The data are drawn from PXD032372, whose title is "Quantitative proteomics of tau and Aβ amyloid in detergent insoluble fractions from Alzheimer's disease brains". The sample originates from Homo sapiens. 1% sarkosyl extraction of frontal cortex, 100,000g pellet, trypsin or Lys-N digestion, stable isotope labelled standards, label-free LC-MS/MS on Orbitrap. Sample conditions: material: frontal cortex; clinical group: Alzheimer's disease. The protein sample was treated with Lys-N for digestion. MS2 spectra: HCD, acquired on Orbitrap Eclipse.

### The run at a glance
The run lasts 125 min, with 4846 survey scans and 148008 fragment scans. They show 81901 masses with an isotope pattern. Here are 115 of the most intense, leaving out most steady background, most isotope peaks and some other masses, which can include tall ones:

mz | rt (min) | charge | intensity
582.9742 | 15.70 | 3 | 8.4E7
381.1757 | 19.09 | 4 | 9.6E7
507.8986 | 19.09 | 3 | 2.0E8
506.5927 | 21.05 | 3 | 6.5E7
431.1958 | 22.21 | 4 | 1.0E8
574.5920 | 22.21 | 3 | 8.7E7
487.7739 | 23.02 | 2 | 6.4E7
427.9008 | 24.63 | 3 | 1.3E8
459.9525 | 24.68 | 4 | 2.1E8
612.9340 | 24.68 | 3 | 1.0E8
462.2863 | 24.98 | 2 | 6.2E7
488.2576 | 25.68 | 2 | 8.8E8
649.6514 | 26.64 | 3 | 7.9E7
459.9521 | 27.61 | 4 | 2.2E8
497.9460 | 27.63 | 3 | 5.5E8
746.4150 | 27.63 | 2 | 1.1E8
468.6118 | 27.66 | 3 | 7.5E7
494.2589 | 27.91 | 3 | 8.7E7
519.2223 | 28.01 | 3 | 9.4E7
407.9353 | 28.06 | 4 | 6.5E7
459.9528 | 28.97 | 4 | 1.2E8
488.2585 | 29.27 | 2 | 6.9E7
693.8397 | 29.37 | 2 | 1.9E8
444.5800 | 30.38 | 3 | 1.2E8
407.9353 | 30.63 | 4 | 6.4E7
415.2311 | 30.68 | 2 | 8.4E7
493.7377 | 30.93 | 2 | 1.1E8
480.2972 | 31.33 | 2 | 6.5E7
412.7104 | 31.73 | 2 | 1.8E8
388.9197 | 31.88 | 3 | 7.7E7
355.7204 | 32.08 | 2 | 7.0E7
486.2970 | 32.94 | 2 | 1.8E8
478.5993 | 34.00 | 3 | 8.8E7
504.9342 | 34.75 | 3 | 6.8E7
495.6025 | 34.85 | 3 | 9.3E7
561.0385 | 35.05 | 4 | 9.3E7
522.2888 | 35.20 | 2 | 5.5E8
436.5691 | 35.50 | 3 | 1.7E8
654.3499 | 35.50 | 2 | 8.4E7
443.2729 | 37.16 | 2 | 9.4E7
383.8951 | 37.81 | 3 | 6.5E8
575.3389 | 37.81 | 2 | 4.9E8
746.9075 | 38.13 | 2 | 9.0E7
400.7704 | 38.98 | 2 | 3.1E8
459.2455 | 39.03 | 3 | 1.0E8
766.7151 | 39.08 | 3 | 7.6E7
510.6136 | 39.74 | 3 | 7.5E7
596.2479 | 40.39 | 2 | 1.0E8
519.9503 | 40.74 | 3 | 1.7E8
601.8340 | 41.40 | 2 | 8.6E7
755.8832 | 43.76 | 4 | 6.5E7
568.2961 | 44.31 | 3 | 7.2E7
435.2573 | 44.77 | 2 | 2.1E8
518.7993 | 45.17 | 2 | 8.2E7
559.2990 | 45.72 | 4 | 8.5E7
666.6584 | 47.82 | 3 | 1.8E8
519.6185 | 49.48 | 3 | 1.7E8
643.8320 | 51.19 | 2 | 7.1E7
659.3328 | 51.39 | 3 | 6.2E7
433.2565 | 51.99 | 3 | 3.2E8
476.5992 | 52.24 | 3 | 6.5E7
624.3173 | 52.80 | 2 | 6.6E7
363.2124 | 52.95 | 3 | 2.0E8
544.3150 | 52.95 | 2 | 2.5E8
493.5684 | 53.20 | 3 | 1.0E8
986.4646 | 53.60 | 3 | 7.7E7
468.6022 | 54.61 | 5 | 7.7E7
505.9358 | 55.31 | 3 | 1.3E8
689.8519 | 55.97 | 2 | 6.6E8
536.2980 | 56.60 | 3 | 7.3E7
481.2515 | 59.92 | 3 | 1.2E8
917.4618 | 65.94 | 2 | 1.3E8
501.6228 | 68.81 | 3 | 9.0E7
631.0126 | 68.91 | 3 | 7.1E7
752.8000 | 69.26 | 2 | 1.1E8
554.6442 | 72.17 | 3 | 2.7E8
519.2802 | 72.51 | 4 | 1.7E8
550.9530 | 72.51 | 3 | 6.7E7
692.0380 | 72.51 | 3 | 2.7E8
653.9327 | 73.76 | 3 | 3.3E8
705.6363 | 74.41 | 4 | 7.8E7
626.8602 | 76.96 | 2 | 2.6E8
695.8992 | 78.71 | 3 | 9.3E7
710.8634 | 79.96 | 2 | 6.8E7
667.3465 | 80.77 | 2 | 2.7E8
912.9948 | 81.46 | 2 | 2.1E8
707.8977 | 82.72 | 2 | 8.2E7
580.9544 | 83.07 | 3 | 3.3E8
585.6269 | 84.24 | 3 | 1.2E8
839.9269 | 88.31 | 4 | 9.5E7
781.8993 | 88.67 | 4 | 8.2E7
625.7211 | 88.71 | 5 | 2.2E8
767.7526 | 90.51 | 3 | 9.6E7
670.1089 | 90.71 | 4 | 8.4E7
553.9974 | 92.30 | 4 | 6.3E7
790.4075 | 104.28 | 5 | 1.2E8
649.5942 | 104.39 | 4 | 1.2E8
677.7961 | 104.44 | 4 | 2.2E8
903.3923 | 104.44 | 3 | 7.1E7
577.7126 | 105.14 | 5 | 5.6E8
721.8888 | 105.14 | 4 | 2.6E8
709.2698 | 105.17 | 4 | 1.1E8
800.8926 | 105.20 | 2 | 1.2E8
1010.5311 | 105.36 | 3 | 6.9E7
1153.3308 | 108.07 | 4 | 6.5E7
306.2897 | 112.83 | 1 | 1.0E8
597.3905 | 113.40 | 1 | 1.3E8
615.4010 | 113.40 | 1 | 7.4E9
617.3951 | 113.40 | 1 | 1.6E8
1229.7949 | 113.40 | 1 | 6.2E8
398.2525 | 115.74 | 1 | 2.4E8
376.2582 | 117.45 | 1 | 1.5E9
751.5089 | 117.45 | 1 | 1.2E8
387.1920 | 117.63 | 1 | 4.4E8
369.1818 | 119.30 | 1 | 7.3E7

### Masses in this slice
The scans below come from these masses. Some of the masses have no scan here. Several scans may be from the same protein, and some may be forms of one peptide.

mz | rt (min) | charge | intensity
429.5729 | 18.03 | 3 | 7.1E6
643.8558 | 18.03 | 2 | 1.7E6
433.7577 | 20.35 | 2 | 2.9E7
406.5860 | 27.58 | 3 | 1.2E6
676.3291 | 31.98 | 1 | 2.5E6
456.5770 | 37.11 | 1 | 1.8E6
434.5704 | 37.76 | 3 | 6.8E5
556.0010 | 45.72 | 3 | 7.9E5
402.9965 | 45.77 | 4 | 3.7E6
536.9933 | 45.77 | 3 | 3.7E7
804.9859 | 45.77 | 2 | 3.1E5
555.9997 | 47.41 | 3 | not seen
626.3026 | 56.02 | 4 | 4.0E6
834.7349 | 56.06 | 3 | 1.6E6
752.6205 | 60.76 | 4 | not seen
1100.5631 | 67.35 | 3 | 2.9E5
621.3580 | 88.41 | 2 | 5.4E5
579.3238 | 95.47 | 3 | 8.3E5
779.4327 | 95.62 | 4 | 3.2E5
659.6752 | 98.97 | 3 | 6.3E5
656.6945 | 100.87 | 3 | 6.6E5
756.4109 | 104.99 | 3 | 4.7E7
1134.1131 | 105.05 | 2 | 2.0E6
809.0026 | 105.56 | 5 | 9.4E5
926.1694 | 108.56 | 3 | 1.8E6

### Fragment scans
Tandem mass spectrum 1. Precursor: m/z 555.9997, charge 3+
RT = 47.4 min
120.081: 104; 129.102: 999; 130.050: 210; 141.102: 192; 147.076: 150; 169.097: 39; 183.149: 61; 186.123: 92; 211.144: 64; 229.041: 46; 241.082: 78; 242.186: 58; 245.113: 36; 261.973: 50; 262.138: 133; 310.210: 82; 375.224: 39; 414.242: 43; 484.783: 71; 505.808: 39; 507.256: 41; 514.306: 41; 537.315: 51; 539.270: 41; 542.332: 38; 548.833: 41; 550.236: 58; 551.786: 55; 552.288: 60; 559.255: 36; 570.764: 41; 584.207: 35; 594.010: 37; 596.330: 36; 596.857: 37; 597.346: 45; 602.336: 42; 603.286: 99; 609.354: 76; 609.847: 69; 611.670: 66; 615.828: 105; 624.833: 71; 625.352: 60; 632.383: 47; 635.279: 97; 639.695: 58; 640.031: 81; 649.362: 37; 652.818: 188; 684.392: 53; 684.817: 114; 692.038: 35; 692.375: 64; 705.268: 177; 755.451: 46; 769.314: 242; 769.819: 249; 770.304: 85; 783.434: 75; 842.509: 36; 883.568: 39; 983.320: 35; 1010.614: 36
Proposed sequence: GKEVAAQVKAPLVLKD, probability 70%; or (+57.02)-KEVAAQVKAPLVLKD, probability 5%
Annotation (best match): y2 +KD at 262.138, y3 +L at 375.224, y7 at 755.451, y8 +K at 883.568, b2 +GK at 186.123, b4 +EV at 414.242, b8 at 783.434, b12(2+) at 596.857, y2-17 at 245.113, b2-17 at 169.097

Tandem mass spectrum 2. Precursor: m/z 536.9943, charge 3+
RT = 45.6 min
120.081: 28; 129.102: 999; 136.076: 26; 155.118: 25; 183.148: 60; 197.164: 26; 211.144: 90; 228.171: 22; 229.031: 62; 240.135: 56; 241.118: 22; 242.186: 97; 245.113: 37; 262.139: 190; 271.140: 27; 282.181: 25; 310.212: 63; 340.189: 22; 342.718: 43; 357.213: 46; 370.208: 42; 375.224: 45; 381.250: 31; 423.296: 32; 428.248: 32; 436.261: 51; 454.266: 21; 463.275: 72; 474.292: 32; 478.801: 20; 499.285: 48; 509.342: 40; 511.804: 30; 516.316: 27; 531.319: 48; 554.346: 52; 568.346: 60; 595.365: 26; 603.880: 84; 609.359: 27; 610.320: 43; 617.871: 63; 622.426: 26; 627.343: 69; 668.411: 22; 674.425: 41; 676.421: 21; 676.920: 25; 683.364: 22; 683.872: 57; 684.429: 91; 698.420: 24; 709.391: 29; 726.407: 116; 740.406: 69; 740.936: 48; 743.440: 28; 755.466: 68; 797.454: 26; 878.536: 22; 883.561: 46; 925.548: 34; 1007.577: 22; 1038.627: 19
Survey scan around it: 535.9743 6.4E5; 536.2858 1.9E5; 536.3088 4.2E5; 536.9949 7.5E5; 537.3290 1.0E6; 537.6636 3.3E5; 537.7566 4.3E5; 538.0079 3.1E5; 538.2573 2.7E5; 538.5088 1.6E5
Proposed sequence: KEVAAQVKAPLVLKD, probability 99%
Annotation: y2 +KD at 262.139, y3 +L at 375.224, y4 +V at 474.292, y6 +PL at 684.429, y6(2+) at 342.718, y7 +A at 755.466, y8 +K at 883.561, y13(2+) at 676.421, y14(2+) +E at 740.936, b3 +KEV at 357.213, b4 +A at 428.248, b5 +A at 499.285, b6 +Q at 627.343, b7 +V at 726.407, b9 +KA at 925.548, b9(2+) at 463.275, b10(2+) +P at 511.804, b11(2+) +L at 568.346, b12(2+) +V at 617.871, b13(2+) +L at 674.425, y2-17 at 245.113, b2-18 at 240.135, b2-17 at 241.118, b3-17 at 340.189, b6-17 at 610.320, b7-17 at 709.391, b9-18(2+) at 454.266, b12-17(2+) at 609.359, a7 at 698.420, parent-17(3+) at 531.319, int AAQ at 271.140, int APL at 282.181, int PLV at 310.212, int VAAQ at 370.208, int APLV at 381.250, int PLVL at 423.296, y13(2+) M+1 at 676.920

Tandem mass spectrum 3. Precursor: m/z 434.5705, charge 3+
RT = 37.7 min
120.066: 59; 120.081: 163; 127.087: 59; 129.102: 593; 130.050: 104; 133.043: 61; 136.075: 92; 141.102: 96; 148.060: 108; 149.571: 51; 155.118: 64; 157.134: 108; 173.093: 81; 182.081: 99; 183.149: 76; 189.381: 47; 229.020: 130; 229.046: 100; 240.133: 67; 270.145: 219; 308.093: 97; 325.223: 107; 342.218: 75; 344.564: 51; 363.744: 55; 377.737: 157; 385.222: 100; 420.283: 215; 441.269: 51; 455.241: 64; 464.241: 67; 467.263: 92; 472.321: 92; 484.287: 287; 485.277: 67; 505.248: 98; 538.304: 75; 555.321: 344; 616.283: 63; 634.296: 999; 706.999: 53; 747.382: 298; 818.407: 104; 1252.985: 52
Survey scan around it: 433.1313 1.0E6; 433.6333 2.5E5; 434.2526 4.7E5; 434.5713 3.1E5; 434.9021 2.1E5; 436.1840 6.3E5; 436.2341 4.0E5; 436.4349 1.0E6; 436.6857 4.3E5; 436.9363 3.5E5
Proposed sequence: KQAGVAIGRLC(+57.02)E, probability 99%
Annotation: y1 +E at 148.060, y2 +C(+57.02) at 308.093, y5 +GRL at 634.296, y6 +I at 747.382, y7 +A at 818.407, b4 at 385.222, b5 +V at 484.287, b6 +A at 555.321, b9(2+) +IGR at 441.269, y1-18 at 130.050, y5-18 at 616.283, b2-17 at 240.133, b2-18(2+) at 120.081, b5-17 at 467.263, b6-17 at 538.304, immonium C(cam) at 133.043

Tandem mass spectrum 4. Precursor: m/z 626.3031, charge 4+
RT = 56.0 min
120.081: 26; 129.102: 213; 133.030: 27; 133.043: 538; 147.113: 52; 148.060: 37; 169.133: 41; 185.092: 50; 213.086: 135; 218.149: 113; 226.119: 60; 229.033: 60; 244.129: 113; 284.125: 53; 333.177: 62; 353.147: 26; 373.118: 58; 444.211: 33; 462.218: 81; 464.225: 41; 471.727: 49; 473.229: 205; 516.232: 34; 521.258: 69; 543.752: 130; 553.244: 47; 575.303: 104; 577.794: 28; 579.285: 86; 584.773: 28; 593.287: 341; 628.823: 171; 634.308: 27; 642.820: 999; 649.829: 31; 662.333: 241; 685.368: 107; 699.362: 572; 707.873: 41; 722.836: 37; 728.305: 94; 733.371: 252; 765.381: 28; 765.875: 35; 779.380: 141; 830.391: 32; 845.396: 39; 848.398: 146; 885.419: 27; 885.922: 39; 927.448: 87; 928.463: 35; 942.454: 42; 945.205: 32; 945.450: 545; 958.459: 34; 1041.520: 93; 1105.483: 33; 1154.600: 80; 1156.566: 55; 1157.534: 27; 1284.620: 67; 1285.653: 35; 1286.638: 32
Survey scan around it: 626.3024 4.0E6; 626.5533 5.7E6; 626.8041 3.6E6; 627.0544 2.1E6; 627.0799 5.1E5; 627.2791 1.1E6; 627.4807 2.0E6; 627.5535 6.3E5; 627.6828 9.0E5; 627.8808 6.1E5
Proposed sequence: KDPVQC(+57.02)SRDVVIC(+57.02)PDASLEDAK, probability 99%
Annotation: y1 +K at 147.113, y2 +A at 218.149, y3 +D at 333.177, y4 +E at 462.218, y5 +L at 575.303, y6 +S at 662.333, y7 +A at 733.371, y8 +D at 848.398, y9 +P at 945.450, y9(2+) at 473.229, y10 +C(+57.02) at 1105.483, y10(2+) at 553.244, b2 +KD at 244.129, b9(2+) at 543.752, b10(2+) +V at 593.287, b11(2+) +V at 642.820, b12(2+) +I at 699.362, b13(2+) +C(+57.02) at 779.380, b15(2+) +PD at 885.419, y1-18 at 129.102, y4-18 at 444.211, y8-18 at 830.391, y9-18 at 927.448, y9-18(2+) at 464.225, b2-18 at 226.119, b10-17(2+) at 584.773, b11-17(2+) at 634.308, int DP-28 at 185.092, int DP at 213.086, int PDA at 284.125, int C(+57.02)PD at 373.118, immonium C(cam) at 133.043, b15(2+) M+1 at 885.922

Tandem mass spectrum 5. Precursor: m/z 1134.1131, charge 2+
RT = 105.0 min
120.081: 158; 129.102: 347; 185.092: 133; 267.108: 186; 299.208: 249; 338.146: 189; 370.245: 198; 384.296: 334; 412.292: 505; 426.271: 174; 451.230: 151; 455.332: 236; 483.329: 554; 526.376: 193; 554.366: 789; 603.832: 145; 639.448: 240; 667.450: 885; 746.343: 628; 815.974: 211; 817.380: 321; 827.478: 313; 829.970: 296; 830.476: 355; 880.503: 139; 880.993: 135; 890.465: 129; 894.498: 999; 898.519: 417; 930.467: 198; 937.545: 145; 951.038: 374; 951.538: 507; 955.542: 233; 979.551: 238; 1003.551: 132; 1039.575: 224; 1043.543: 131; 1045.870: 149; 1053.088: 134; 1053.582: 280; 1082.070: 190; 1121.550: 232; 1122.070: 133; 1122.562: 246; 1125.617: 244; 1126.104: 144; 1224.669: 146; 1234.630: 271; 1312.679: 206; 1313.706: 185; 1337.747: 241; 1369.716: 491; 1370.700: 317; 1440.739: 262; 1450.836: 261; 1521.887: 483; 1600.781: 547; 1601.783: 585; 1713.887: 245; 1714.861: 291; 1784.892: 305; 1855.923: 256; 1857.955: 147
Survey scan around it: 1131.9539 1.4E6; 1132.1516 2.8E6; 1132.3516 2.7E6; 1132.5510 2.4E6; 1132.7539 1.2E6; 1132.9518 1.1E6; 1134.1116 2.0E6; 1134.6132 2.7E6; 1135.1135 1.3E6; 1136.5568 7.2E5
Proposed sequence: KGLIAAIC(+57.02)AGPTALLAHEIGFGS, probability 99%
Annotation: y7 at 746.343, y8 +A at 817.380, y9 +L at 930.467, y10 +L at 1043.543, y13 +PTA at 1312.679, y14 +G at 1369.716, y15 +A at 1440.739, y16 +C(+57.02) at 1600.781, y17 +I at 1713.887, y18 +A at 1784.892, y19 +A at 1855.923, b3 +KGL at 299.208, b4 +I at 412.292, b5 +A at 483.329, b6 +A at 554.366, b7 +I at 667.450, b8 +C(+57.02) at 827.478, b9 +A at 898.519, b10 +G at 955.542, b13 +PTA at 1224.669, b14 +L at 1337.747, b15 +L at 1450.836, b16 +A at 1521.887, b17(2+) +H at 829.970, b18(2+) +E at 894.498, b19(2+) +I at 951.038, b20(2+) +G at 979.551, b21(2+) +F at 1053.088, b9-18 at 880.503, b10-18 at 937.545, b13-18(2+) at 603.832, a4 at 384.296, a5 at 455.332, parent-17(2+) at 1125.617, int HE at 267.108, int AHE at 338.146, int LAHE at 451.230, immonium F at 120.081, b17(2+) M+1 at 830.476, b19(2+) M+1 at 951.538, b21(2+) M+1 at 1053.582, y16 M+1 at 1601.783

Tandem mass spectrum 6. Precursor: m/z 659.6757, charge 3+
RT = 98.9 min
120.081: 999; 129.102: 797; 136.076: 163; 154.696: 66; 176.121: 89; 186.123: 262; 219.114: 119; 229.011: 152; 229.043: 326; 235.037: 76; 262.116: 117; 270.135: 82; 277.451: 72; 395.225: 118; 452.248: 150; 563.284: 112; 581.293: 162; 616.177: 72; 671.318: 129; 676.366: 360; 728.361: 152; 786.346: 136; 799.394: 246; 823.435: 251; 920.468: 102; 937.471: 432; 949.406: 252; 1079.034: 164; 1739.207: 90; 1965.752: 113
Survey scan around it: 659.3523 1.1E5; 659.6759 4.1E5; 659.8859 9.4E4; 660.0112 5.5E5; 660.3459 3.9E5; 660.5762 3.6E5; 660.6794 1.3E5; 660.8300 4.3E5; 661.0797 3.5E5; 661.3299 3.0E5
Proposed sequence: KFLDTAFNLQAFEGKTF, probability 99%
Annotation: y3 +KTF at 395.225, y4 +G at 452.248, y5 +E at 581.293, y6 +F at 728.361, y7 +A at 799.394, b6 at 676.366, b7 +F at 823.435, b8 +N at 937.471, y5-18 at 563.284, b3-18(2+) at 186.123, int AF at 219.114, int FN at 262.116, immonium F at 120.081

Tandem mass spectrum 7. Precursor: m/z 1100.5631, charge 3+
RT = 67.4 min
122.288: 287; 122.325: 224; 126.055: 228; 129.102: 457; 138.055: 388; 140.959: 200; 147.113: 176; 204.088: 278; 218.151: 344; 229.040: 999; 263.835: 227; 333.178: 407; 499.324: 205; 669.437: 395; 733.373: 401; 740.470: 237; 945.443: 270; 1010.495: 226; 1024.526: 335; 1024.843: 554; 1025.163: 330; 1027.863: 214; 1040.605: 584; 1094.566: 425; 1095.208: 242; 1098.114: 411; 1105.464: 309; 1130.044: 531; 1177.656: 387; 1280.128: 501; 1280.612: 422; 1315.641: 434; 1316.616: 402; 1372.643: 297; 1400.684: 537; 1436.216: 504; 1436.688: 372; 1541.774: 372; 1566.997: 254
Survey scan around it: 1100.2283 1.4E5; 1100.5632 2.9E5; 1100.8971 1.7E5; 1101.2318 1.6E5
Proposed sequence: KVTVAGLAGKDPVQC(+57.02)SRDVVIC(+57.02)PDASLEDAK selected as M+1, probability 90%
Annotation: y1 +K at 147.113, y2 +A at 218.151, y3 +D at 333.178, y7 at 733.373, y9 +PD at 945.443, y10 +C(+57.02) at 1105.464, y20(2+) at 1130.044, y23(2+) +GKD at 1280.128, y24(2+) +A at 1315.641, y26(2+) +GL at 1400.684, y27(2+) +A at 1436.216, b5 at 499.324, b7 +GL at 669.437, b8 +A at 740.470, b11 +GKD at 1040.605, y1-18 at 129.102, parent-17(3+) at 1094.566

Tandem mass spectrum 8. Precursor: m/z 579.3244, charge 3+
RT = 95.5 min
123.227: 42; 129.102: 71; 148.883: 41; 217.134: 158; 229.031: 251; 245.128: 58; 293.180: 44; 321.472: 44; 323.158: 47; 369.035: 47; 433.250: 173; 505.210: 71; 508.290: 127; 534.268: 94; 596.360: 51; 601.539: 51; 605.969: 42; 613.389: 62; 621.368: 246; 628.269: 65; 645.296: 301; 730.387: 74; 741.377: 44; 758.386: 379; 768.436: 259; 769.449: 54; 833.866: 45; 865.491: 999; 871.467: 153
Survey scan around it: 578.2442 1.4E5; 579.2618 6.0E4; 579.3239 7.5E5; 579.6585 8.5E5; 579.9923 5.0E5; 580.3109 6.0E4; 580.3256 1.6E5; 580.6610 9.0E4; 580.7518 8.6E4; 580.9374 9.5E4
Proposed sequence: KEVC(+57.02)QLLPFLVRYA, probability 90%
Annotation: y4 at 508.290, y5 +L at 621.368, y6 +F at 768.436, y7 +P at 865.491, y7(2+) at 433.250, b5 at 645.296, b5(2+) at 323.158, b6 +L at 758.386, b7 +L at 871.467, b5-17 at 628.269, a6 at 730.387, int PF-28 at 217.134, int PF at 245.128

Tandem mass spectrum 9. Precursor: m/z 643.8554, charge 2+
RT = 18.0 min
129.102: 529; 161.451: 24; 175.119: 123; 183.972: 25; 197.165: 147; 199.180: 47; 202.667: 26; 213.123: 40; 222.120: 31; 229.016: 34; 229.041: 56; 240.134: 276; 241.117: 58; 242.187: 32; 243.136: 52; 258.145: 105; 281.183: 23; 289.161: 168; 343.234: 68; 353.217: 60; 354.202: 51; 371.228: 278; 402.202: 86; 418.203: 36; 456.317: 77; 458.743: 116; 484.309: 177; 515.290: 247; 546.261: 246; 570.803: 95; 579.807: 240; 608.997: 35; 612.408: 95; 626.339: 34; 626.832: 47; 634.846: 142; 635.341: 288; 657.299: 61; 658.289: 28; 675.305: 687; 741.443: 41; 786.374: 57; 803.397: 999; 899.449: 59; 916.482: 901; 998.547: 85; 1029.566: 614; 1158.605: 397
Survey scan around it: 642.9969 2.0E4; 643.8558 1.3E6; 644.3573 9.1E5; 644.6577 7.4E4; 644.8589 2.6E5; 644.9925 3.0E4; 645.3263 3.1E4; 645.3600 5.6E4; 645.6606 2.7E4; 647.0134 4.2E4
Proposed sequence: KEILKEQENR, probability 99%
Annotation: y1 +R at 175.119, y2 +N at 289.161, y3 +E at 418.203, y4 +Q at 546.261, y5 +E at 675.305, y6 +K at 803.397, y6(2+) at 402.202, y7 +L at 916.482, y7(2+) at 458.743, y8 +I at 1029.566, y8(2+) at 515.290, y9 +E at 1158.605, y9(2+) at 579.807, b2 +KE at 258.145, b3 +I at 371.228, b4 +L at 484.309, b5 +K at 612.408, b6 +E at 741.443, b8 +QE at 998.547, y5-18 at 657.299, y6-17 at 786.374, y7-17 at 899.449, y9-18(2+) at 570.803, b2-18 at 240.134, b2-17 at 241.117, b3-18 at 353.217, b3-17 at 354.202, a3 at 343.234, a4 at 456.317, parent-18(2+) at 634.846, parent-17(2+) at 635.341, int LK at 242.187, int EI at 243.136

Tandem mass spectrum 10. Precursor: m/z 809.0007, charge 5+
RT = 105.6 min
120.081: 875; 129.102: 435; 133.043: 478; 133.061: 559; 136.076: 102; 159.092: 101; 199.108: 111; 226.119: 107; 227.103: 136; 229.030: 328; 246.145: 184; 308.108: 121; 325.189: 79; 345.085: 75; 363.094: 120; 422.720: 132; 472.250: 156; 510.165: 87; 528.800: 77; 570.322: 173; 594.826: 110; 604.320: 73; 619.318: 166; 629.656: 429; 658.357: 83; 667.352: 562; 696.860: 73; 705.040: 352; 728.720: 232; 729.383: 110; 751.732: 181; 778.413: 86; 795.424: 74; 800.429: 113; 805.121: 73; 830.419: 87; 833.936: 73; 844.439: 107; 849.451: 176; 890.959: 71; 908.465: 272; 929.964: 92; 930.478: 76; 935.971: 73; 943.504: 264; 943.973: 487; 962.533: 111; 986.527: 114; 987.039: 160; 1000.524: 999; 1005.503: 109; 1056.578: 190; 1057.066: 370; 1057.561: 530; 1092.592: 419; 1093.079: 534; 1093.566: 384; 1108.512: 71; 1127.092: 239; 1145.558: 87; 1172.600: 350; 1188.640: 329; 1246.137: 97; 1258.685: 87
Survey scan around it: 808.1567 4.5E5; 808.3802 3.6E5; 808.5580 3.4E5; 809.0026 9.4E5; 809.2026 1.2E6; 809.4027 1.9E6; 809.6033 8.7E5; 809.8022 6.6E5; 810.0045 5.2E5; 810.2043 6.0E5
Proposed sequence: KEAPDGC(+57.02)PDHVLRALGVALLAC(+57.02)FC(+57.02)SDPELAAHPQVLN, probability 90%
Annotation: y1 +N at 133.061, y2 +L at 246.145, y5 +PQV at 570.322, y7 +AH at 778.413, y8 +A at 849.451, y9 +L at 962.533, y11 +PE at 1188.640, y11(2+) at 594.826, b15(2+) at 830.419, b17(2+) +GV at 908.465, b18(2+) +A at 943.973, b18(3+) at 629.656, b19(2+) +L at 1000.524, b19(3+) at 667.352, b20(2+) +L at 1057.066, b20(3+) at 705.040, b21(2+) +A at 1092.592, b21(3+) at 728.720, b22(2+) +C(+57.02) at 1172.600, b23(2+) +F at 1246.137, int PE-28 at 199.108, int PQ at 226.119, int PE at 227.103, int C(+57.02)F at 308.108, int PQV at 325.189, int C(+57.02)SD-18 at 345.085, int C(+57.02)SD at 363.094, int FC(+57.02)SD at 510.165, int PELAAH at 619.318, immonium F at 120.081, immonium C(cam) at 133.043, b20(2+) M+1 at 1057.561

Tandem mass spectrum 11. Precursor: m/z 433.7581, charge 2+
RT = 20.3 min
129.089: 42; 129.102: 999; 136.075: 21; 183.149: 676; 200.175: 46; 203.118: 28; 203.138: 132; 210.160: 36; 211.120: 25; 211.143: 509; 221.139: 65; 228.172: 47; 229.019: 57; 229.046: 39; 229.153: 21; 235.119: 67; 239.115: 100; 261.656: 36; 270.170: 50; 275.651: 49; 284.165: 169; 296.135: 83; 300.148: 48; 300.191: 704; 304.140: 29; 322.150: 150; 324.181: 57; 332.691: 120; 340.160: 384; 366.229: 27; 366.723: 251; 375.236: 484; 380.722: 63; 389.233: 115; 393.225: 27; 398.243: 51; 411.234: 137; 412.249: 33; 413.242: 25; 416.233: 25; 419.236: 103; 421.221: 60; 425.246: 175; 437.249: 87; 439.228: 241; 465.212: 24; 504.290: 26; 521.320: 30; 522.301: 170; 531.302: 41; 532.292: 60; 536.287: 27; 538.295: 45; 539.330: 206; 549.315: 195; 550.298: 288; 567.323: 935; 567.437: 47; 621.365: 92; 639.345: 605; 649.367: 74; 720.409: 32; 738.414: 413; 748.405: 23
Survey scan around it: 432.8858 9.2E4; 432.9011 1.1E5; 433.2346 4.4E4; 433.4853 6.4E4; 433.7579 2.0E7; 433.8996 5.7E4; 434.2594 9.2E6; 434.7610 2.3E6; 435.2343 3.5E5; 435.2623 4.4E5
Proposed sequence: KVTTHPLA, probability 99%
Annotation: y2 +LA at 203.138, y3 +P at 300.191, y4 +H at 437.249, y5 +T at 538.295, y6 +T at 639.345, y7 +V at 738.414, b2 +KV at 228.172, b5 +TTH at 567.323, b5(2+) at 284.165, b6(2+) +P at 332.691, b7(2+) +L at 389.233, y4-18 at 419.236, b2-18 at 210.160, b2-17 at 211.143, b4-17 at 413.242, b5-18 at 549.315, b5-17 at 550.298, b5-17(2+) at 275.651, b6-17(2+) at 324.181, b7-17(2+) at 380.722, a2 at 200.175, a5 at 539.330, parent-17(2+) at 425.246, int TH-28 at 211.120, int HP at 235.119, int TH at 239.115, int TTH-18 at 322.150, int TTH at 340.160, int VTTH at 439.228

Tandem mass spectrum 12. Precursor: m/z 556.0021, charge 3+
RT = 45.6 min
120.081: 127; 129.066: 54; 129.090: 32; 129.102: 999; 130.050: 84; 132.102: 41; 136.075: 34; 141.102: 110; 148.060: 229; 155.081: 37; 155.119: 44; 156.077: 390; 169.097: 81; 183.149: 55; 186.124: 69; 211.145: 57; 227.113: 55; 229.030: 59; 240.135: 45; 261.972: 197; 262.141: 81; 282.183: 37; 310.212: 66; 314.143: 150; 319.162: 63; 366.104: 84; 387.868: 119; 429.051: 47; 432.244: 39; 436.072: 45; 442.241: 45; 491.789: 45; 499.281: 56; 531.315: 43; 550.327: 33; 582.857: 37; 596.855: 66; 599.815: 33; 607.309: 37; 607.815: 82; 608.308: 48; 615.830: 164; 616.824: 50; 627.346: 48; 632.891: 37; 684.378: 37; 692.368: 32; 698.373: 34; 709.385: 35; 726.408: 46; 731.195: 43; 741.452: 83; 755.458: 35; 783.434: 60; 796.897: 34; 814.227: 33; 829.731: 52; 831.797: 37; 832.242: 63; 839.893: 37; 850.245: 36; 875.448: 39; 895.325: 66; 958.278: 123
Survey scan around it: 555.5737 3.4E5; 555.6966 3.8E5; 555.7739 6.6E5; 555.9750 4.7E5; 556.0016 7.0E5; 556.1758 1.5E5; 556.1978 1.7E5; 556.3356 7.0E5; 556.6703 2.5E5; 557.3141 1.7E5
Proposed sequence: KEVAAQVKAPLVLK(+57.02)D, probability 30%; or KEVAAQVKAPLVLKD(+57.02), probability 10%
The peaks do not settle the modification site.
Annotation (best match): y2 +K(+57.02)D at 319.162, y3 +L at 432.244, y4 +V at 531.315, y6 +PL at 741.452, b5 at 499.281, b6 +Q at 627.346, b7 +V at 726.408, b2-18 at 240.135, b7-17 at 709.385, parent-17(3+) at 550.327

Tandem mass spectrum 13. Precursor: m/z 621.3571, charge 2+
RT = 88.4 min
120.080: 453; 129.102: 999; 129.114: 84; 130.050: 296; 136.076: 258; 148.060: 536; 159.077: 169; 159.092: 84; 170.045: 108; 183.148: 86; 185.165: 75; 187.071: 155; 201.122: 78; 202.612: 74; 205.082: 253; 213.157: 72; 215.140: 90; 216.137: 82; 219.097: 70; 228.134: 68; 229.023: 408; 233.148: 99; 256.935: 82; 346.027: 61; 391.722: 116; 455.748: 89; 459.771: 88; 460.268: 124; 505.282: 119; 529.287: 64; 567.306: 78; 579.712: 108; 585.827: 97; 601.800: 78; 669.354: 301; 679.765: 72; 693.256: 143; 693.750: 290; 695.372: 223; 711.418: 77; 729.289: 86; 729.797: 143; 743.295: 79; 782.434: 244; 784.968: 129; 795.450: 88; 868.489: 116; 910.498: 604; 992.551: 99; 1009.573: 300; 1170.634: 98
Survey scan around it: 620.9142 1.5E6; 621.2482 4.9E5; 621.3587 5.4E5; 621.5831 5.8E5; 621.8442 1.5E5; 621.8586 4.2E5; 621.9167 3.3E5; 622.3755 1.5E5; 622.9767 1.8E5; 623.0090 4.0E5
Proposed sequence: KSPGADLLQVLT, probability 90%
Annotation: y2 +LT at 233.148, y4 +QV at 460.268, b2 +KS at 216.137, b7 at 669.354, b8 +L at 782.434, b8(2+) at 391.722, b9 +Q at 910.498, b9(2+) at 455.748, b10 +V at 1009.573, b10(2+) at 505.282, y2-18 at 215.140, b10-17 at 992.551

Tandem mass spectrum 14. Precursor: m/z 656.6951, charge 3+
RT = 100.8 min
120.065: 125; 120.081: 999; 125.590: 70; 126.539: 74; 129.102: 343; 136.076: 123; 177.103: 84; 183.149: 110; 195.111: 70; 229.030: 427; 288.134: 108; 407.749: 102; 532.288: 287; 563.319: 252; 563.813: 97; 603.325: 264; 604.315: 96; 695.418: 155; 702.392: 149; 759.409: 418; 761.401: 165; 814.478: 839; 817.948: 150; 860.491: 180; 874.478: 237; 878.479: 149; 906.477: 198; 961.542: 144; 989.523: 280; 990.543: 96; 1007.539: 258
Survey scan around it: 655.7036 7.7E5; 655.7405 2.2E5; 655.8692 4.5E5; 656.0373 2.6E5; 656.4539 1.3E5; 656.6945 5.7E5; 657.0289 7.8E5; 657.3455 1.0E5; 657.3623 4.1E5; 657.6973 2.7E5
Proposed sequence: RIFDAVGFTFPNRLLTT, probability 99%
Annotation: y1 +T at 120.065, y7 at 814.478, y7(2+) at 407.749, y8 +F at 961.542, b4 at 532.288, b5 +A at 603.325, b6 +V at 702.392, b7 +G at 759.409, b8 +F at 906.477, b9 +T at 1007.539, b13(2+) at 761.401, b14(2+) +L at 817.948, b15(2+) +L at 874.478, b9-18 at 989.523, int PNRLLT at 695.418, immonium F at 120.081

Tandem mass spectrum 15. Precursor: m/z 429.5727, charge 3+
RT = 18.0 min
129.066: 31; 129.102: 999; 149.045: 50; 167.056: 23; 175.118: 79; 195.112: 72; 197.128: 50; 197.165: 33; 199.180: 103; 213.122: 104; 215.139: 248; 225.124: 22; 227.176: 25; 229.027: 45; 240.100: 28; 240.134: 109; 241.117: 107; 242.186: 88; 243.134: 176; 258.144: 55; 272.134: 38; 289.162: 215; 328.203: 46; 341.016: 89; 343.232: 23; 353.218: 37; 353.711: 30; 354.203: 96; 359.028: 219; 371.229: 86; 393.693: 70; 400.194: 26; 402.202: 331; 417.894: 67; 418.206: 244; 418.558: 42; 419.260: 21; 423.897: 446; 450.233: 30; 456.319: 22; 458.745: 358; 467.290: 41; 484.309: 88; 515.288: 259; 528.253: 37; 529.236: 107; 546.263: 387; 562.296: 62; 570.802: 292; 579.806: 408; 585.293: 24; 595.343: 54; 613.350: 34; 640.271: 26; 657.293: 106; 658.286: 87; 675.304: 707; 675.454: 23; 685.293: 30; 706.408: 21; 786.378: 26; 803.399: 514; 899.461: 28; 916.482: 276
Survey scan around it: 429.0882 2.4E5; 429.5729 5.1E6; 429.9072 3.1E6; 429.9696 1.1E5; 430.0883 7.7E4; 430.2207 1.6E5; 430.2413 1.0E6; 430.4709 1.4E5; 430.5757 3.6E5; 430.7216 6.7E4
The same neutral mass as scan 9, in a different charge state and at about the same time. Shared peaks include that scan's y4, y5, y6, y6(2+), y7, y7(2+), y8(2+) and y9(2+).
Proposed sequence: KEILKEQENR, probability 99%
Annotation: y1 +R at 175.118, y2 +N at 289.162, y3 +E at 418.206, y4 +Q at 546.263, y5 +E at 675.304, y6 +K at 803.399, y6(2+) at 402.202, y7 +L at 916.482, y7(2+) at 458.745, y8(2+) +I at 515.288, y9(2+) +E at 579.806, b2 +KE at 258.144, b3 +I at 371.229, b4 +L at 484.309, y2-17 at 272.134, y3-18 at 400.194, y4-18 at 528.253, y4-17 at 529.236, y5-18 at 657.293, y6-17 at 786.378, y6-17(2+) at 393.693, y7-17 at 899.461, y7-17(2+) at 450.233, y9-18(2+) at 570.802, b2-18 at 240.134, b2-17 at 241.117, b3-18 at 353.218, b3-17 at 354.203, b4-17 at 467.290, a3 at 343.232, a4 at 456.319, parent-17(3+) at 423.897, int IL-28 at 199.180, int EI-28 at 215.139, int EI-18 at 225.124, int IL at 227.176, int LK at 242.186, int EI at 243.134

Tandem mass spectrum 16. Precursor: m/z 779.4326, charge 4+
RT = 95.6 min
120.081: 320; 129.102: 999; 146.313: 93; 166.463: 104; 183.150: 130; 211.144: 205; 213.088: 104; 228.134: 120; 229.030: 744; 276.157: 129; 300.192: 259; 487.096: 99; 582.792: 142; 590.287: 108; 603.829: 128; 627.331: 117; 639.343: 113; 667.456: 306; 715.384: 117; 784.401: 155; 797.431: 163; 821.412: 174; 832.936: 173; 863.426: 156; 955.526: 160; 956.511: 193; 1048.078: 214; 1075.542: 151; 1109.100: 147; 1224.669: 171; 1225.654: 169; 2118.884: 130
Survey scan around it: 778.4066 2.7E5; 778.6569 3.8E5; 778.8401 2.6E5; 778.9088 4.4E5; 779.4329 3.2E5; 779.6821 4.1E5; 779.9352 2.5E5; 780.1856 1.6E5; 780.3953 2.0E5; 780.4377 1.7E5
Against scan 5, the neutral mass is about 847.49 Da heavier. The peaks in common include scan 5's b7, b10 and b13.
Proposed sequence: KGLIAAIC(+57.02)AGPTALLAHEIGFGSKVTTHPLA, probability 90%
Annotation: y3 +PLA at 300.192, y6 +TTH at 639.343, y15(2+) at 797.431, y16(2+) +A at 832.936, y22(2+) at 1109.100, b7 at 667.456, b10 +C(+57.02)AG at 955.526, b13 +PTA at 1224.669, b13-18(2+) at 603.829, immonium F at 120.081

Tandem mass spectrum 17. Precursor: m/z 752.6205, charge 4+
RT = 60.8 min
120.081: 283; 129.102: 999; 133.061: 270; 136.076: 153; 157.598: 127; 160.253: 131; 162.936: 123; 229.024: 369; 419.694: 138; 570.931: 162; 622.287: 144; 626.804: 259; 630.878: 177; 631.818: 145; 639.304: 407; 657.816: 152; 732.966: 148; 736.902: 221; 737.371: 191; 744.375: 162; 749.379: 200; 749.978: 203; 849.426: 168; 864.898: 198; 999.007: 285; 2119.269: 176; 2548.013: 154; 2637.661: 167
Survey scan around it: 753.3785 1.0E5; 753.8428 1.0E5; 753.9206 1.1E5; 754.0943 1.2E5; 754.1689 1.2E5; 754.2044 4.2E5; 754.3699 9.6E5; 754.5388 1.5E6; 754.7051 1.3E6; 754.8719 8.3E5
Proposed sequence: no reliable match

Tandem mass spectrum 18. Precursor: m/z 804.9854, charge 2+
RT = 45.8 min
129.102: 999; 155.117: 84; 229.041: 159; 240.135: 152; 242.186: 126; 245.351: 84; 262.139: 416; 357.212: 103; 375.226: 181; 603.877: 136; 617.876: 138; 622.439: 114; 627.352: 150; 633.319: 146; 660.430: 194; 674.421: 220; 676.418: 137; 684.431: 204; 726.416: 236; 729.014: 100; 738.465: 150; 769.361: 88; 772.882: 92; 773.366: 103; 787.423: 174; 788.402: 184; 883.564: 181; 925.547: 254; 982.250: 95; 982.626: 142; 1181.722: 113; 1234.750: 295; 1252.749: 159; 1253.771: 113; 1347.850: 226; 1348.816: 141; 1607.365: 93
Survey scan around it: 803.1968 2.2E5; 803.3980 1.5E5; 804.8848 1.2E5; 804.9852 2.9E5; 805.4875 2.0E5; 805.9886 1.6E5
Same neutral mass as scan 2, in a different charge state and at about the same time. The peaks in common include that scan's b9, b12(2+), b13(2+), y2, y3, y6, y8 and y13(2+).
Proposed sequence: KEVAAQVKAPLVLKD, probability 99%
Annotation: y2 +KD at 262.139, y3 +L at 375.226, y6 +PLV at 684.431, y8 +KA at 883.564, y9 +V at 982.626, y11 +AQ at 1181.722, y12 +A at 1252.749, y13(2+) +V at 676.418, b3 +KEV at 357.212, b6 +AAQ at 627.352, b7 +V at 726.416, b9 +KA at 925.547, b12 +PLV at 1234.750, b12(2+) at 617.876, b13 +L at 1347.850, b13(2+) at 674.421, b14(2+) +K at 738.465, b2-18 at 240.135, int LK at 242.186

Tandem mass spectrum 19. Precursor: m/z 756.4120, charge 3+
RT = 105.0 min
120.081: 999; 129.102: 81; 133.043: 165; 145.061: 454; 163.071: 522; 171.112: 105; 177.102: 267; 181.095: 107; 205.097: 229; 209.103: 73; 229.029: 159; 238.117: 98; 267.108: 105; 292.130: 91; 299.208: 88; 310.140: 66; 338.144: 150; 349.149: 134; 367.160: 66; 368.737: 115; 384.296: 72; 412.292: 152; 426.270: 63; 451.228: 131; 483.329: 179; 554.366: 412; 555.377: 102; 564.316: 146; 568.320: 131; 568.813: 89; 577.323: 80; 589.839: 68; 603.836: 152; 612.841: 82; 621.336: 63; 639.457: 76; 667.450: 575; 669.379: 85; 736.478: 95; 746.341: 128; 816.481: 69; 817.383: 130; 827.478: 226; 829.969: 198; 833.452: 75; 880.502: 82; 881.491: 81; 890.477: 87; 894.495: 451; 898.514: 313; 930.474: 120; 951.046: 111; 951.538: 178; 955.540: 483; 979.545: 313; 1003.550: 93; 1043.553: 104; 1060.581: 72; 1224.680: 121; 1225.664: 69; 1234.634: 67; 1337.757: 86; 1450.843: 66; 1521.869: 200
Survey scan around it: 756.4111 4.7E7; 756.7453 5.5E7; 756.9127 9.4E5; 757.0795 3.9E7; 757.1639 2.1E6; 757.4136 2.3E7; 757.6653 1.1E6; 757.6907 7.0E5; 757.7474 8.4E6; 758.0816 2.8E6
The same neutral mass as scan 5, at another charge and at about the same time. Shared peaks include scan 5's b17(2+), b18(2+), b19(2+), b20(2+), y7, y8, y9 and y10.
Proposed sequence: KGLIAAIC(+57.02)AGPTALLAHEIGFGS, probability 99%
Annotation: y2 +GS at 163.071, y3 +F at 310.140, y4 +G at 367.160, y7 +HEI at 746.341, y8 +A at 817.383, y9 +L at 930.474, y10 +L at 1043.553, b3 +KGL at 299.208, b4 +I at 412.292, b5 +A at 483.329, b6 +A at 554.366, b7 +I at 667.450, b8 +C(+57.02) at 827.478, b9 +A at 898.514, b10 +G at 955.540, b12(2+) +PT at 577.323, b13 +A at 1224.680, b13(2+) at 612.841, b14 +L at 1337.757, b14(2+) at 669.379, b15 +L at 1450.843, b16 +A at 1521.869, b17(2+) +H at 829.969, b18(2+) +E at 894.495, b19(2+) +I at 951.046, b20(2+) +G at 979.545, y2-18 at 145.061, y3-18 at 292.130, y4-18 at 349.149, b9-18 at 880.502, b9-17 at 881.491, b12-18(2+) at 568.320, b12-17(2+) at 568.813, b13-18(2+) at 603.836, a4 at 384.296, a7 at 639.457, int GL at 171.112, int GF-28 at 177.102, int GF at 205.097, int AH at 209.103, int HE at 267.108, int AHE at 338.144, int LAHE at 451.228, immonium F at 120.081, immonium C(cam) at 133.043

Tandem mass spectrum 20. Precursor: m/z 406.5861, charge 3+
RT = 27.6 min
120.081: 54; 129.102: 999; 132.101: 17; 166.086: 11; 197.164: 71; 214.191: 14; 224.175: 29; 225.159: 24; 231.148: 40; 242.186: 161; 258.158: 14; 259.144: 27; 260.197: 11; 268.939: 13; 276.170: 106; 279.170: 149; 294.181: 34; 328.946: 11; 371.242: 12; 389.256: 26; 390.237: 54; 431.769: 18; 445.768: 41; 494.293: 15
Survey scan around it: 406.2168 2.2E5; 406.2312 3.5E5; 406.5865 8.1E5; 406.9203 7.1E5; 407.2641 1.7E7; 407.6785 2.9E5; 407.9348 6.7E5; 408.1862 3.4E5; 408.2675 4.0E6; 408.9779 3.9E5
Proposed sequence: KQIHRQVPVL, probability 75%
Annotation: y1 +L at 132.101, b7(2+) at 445.768, b8(2+) +P at 494.293, b2-18(2+) at 120.081

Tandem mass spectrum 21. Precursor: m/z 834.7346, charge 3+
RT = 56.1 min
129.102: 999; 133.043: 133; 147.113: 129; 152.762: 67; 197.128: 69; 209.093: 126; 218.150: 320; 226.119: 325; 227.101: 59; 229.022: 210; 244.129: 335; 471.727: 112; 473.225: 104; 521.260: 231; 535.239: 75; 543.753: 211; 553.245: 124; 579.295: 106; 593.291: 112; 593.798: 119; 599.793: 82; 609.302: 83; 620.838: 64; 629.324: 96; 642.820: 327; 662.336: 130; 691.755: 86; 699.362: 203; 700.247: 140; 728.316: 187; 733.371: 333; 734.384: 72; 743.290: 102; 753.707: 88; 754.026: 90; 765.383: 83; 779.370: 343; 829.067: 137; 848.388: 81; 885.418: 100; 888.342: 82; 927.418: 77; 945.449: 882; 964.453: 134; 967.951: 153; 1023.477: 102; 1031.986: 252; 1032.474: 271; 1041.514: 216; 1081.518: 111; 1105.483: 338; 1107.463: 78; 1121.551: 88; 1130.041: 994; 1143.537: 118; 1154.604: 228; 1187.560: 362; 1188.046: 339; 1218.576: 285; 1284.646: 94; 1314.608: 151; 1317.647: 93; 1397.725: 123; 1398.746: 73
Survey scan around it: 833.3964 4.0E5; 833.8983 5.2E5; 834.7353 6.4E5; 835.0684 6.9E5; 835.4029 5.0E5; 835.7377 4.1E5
The same neutral mass as scan 4, at another charge and at about the same time. The peaks in common include that scan's y2, y6, y7, y8, y9, y9(2+), y10 and y10(2+).
Proposed sequence: KDPVQC(+57.02)SRDVVIC(+57.02)PDASLEDAK, probability 99%
Annotation: y1 +K at 147.113, y2 +A at 218.150, y6 at 662.336, y7 +A at 733.371, y8 +D at 848.388, y9 +P at 945.449, y9(2+) at 473.225, y10 +C(+57.02) at 1105.483, y10(2+) at 553.245, y11 +I at 1218.576, y12 +V at 1317.647, y17(2+) at 967.951, y18(2+) +Q at 1031.986, y19(2+) +V at 1081.518, y20(2+) +P at 1130.041, y21(2+) +D at 1187.560, b2 +KD at 244.129, b9(2+) at 543.753, b10(2+) +V at 593.291, b11 +V at 1284.646, b11(2+) at 642.820, b12 +I at 1397.725, b12(2+) at 699.362, b13(2+) +C(+57.02) at 779.370, b15(2+) +PD at 885.418, b17(2+) +AS at 964.453, y1-18 at 129.102, y18-17(2+) at 1023.477, b2-18 at 226.119, b2-17 at 227.101, b9-17(2+) at 535.239, parent-17(3+) at 829.067, int PV at 197.128, immonium C(cam) at 133.043

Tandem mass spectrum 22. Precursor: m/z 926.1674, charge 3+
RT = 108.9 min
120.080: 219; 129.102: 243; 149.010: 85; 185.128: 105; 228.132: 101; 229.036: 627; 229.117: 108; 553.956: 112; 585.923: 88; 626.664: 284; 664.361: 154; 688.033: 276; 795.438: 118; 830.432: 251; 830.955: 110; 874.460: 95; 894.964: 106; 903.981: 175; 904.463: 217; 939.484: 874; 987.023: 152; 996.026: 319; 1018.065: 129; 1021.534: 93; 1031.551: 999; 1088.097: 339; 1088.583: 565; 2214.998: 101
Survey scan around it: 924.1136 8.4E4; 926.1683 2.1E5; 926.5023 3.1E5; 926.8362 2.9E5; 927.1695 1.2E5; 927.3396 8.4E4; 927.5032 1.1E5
Proposed sequence: KDGLILTSRGPGTSFEFALAIVEALNG, probability 60%
Annotation: b16(2+) at 830.432, b17(2+) +F at 903.981, b18(2+) +A at 939.484, b19(2+) +L at 996.026, b20(2+) +A at 1031.551, b21(2+) +I at 1088.097, b17-18(2+) at 894.964, b19-18(2+) at 987.023, int AL at 185.128, int LN at 228.132, int VE at 229.117, immonium F at 120.080

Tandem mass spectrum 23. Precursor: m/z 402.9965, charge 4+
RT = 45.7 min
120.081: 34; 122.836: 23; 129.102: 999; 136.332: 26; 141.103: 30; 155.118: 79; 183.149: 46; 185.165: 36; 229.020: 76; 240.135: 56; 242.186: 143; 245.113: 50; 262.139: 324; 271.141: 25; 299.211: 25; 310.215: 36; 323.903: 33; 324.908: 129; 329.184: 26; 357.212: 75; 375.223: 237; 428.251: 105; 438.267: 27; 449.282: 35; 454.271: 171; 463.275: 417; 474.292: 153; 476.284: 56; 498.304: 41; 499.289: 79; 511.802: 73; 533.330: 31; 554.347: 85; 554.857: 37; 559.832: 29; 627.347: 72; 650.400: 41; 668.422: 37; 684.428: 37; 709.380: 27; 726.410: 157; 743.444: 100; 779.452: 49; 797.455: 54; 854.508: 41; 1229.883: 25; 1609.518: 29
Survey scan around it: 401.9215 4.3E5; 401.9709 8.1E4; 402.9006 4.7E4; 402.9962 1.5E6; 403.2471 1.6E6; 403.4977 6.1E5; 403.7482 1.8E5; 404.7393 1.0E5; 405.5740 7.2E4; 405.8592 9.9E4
Same neutral mass as scan 18, at another charge and at about the same time. Recurring here: that scan's b3, b6, b7, y2, y3 and y6.
Proposed sequence: KEVAAQVKAPLVLKD, probability 99%
Annotation: y2 +KD at 262.139, y3 +L at 375.223, y4 +V at 474.292, y6 +PL at 684.428, b3 +KEV at 357.212, b4 +A at 428.251, b5 +A at 499.289, b6 +Q at 627.347, b7 +V at 726.410, b8 +K at 854.508, b9(2+) +A at 463.275, b10(2+) +P at 511.802, y2-17 at 245.113, b2-18 at 240.135, b7-17 at 709.380, b9-18(2+) at 454.271, b11-17(2+) at 559.832, int LK at 242.186, int AAQ at 271.141

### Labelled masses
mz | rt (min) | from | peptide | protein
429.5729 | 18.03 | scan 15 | KEILKEQENR | PARK7
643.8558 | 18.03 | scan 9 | KEILKEQENR | PARK7
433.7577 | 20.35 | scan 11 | KVTTHPLA | PARK7
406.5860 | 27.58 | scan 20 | KQIHRQVPVL (uncertain) | OGDHL, if the peptide is right
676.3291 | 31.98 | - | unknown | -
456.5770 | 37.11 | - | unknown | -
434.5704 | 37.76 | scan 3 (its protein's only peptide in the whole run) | KQAGVAIGRLC(+57.02)E | PHF5A (rests on one peptide)
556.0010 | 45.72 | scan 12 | KEVAAQVKAPLVLK(+57.02)D (only a guess) | PARK7, if the peptide is right
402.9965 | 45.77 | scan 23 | KEVAAQVKAPLVLKD | PARK7
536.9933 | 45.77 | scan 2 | KEVAAQVKAPLVLKD | PARK7
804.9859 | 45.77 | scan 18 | KEVAAQVKAPLVLKD | PARK7
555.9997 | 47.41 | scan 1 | GKEVAAQVKAPLVLKD (uncertain) | -
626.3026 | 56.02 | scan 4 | KDPVQC(+57.02)SRDVVIC(+57.02)PDASLEDAK | PARK7
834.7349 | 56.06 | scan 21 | KDPVQC(+57.02)SRDVVIC(+57.02)PDASLEDAK | PARK7
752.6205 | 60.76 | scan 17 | unknown | -
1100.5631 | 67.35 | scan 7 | KVTVAGLAGKDPVQC(+57.02)SRDVVIC(+57.02)PDASLEDAK selected as M+1 | PARK7
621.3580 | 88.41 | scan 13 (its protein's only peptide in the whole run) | KSPGADLLQVLT | TKFC (rests on one peptide)
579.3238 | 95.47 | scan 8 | KEVC(+57.02)QLLPFLVRYA | NCDN
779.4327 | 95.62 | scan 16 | KGLIAAIC(+57.02)AGPTALLAHEIGFGSKVTTHPLA | PARK7
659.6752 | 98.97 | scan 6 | KFLDTAFNLQAFEGKTF | OGDHL
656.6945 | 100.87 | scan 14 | RIFDAVGFTFPNRLLTT | NCDN
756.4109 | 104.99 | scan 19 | KGLIAAIC(+57.02)AGPTALLAHEIGFGS | PARK7
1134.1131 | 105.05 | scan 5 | KGLIAAIC(+57.02)AGPTALLAHEIGFGS | PARK7
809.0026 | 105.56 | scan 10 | KEAPDGC(+57.02)PDHVLRALGVALLAC(+57.02)FC(+57.02)SDPELAAHPQVLN | NCDN
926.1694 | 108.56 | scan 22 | KDGLILTSRGPGTSFEFALAIVEALNG (uncertain) | PARK7, if the peptide is right

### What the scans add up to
- Scans 2, 4, 5, 7, 9, 11, 15, 16, 18, 19, 21 and 23: 7 peptides of Parkinson disease protein 7 (PARK7, Q99497). These scans cover residues 32-62, 89-129 and 175-189 of its 189 residues. Scans 12 and 22 may belong here too.
- Scans 8, 10 and 14: 3 peptides of Neurochondrin (NCDN, Q9UBB6). These scans cover residues 75-128 and 412-425 of its 729 residues.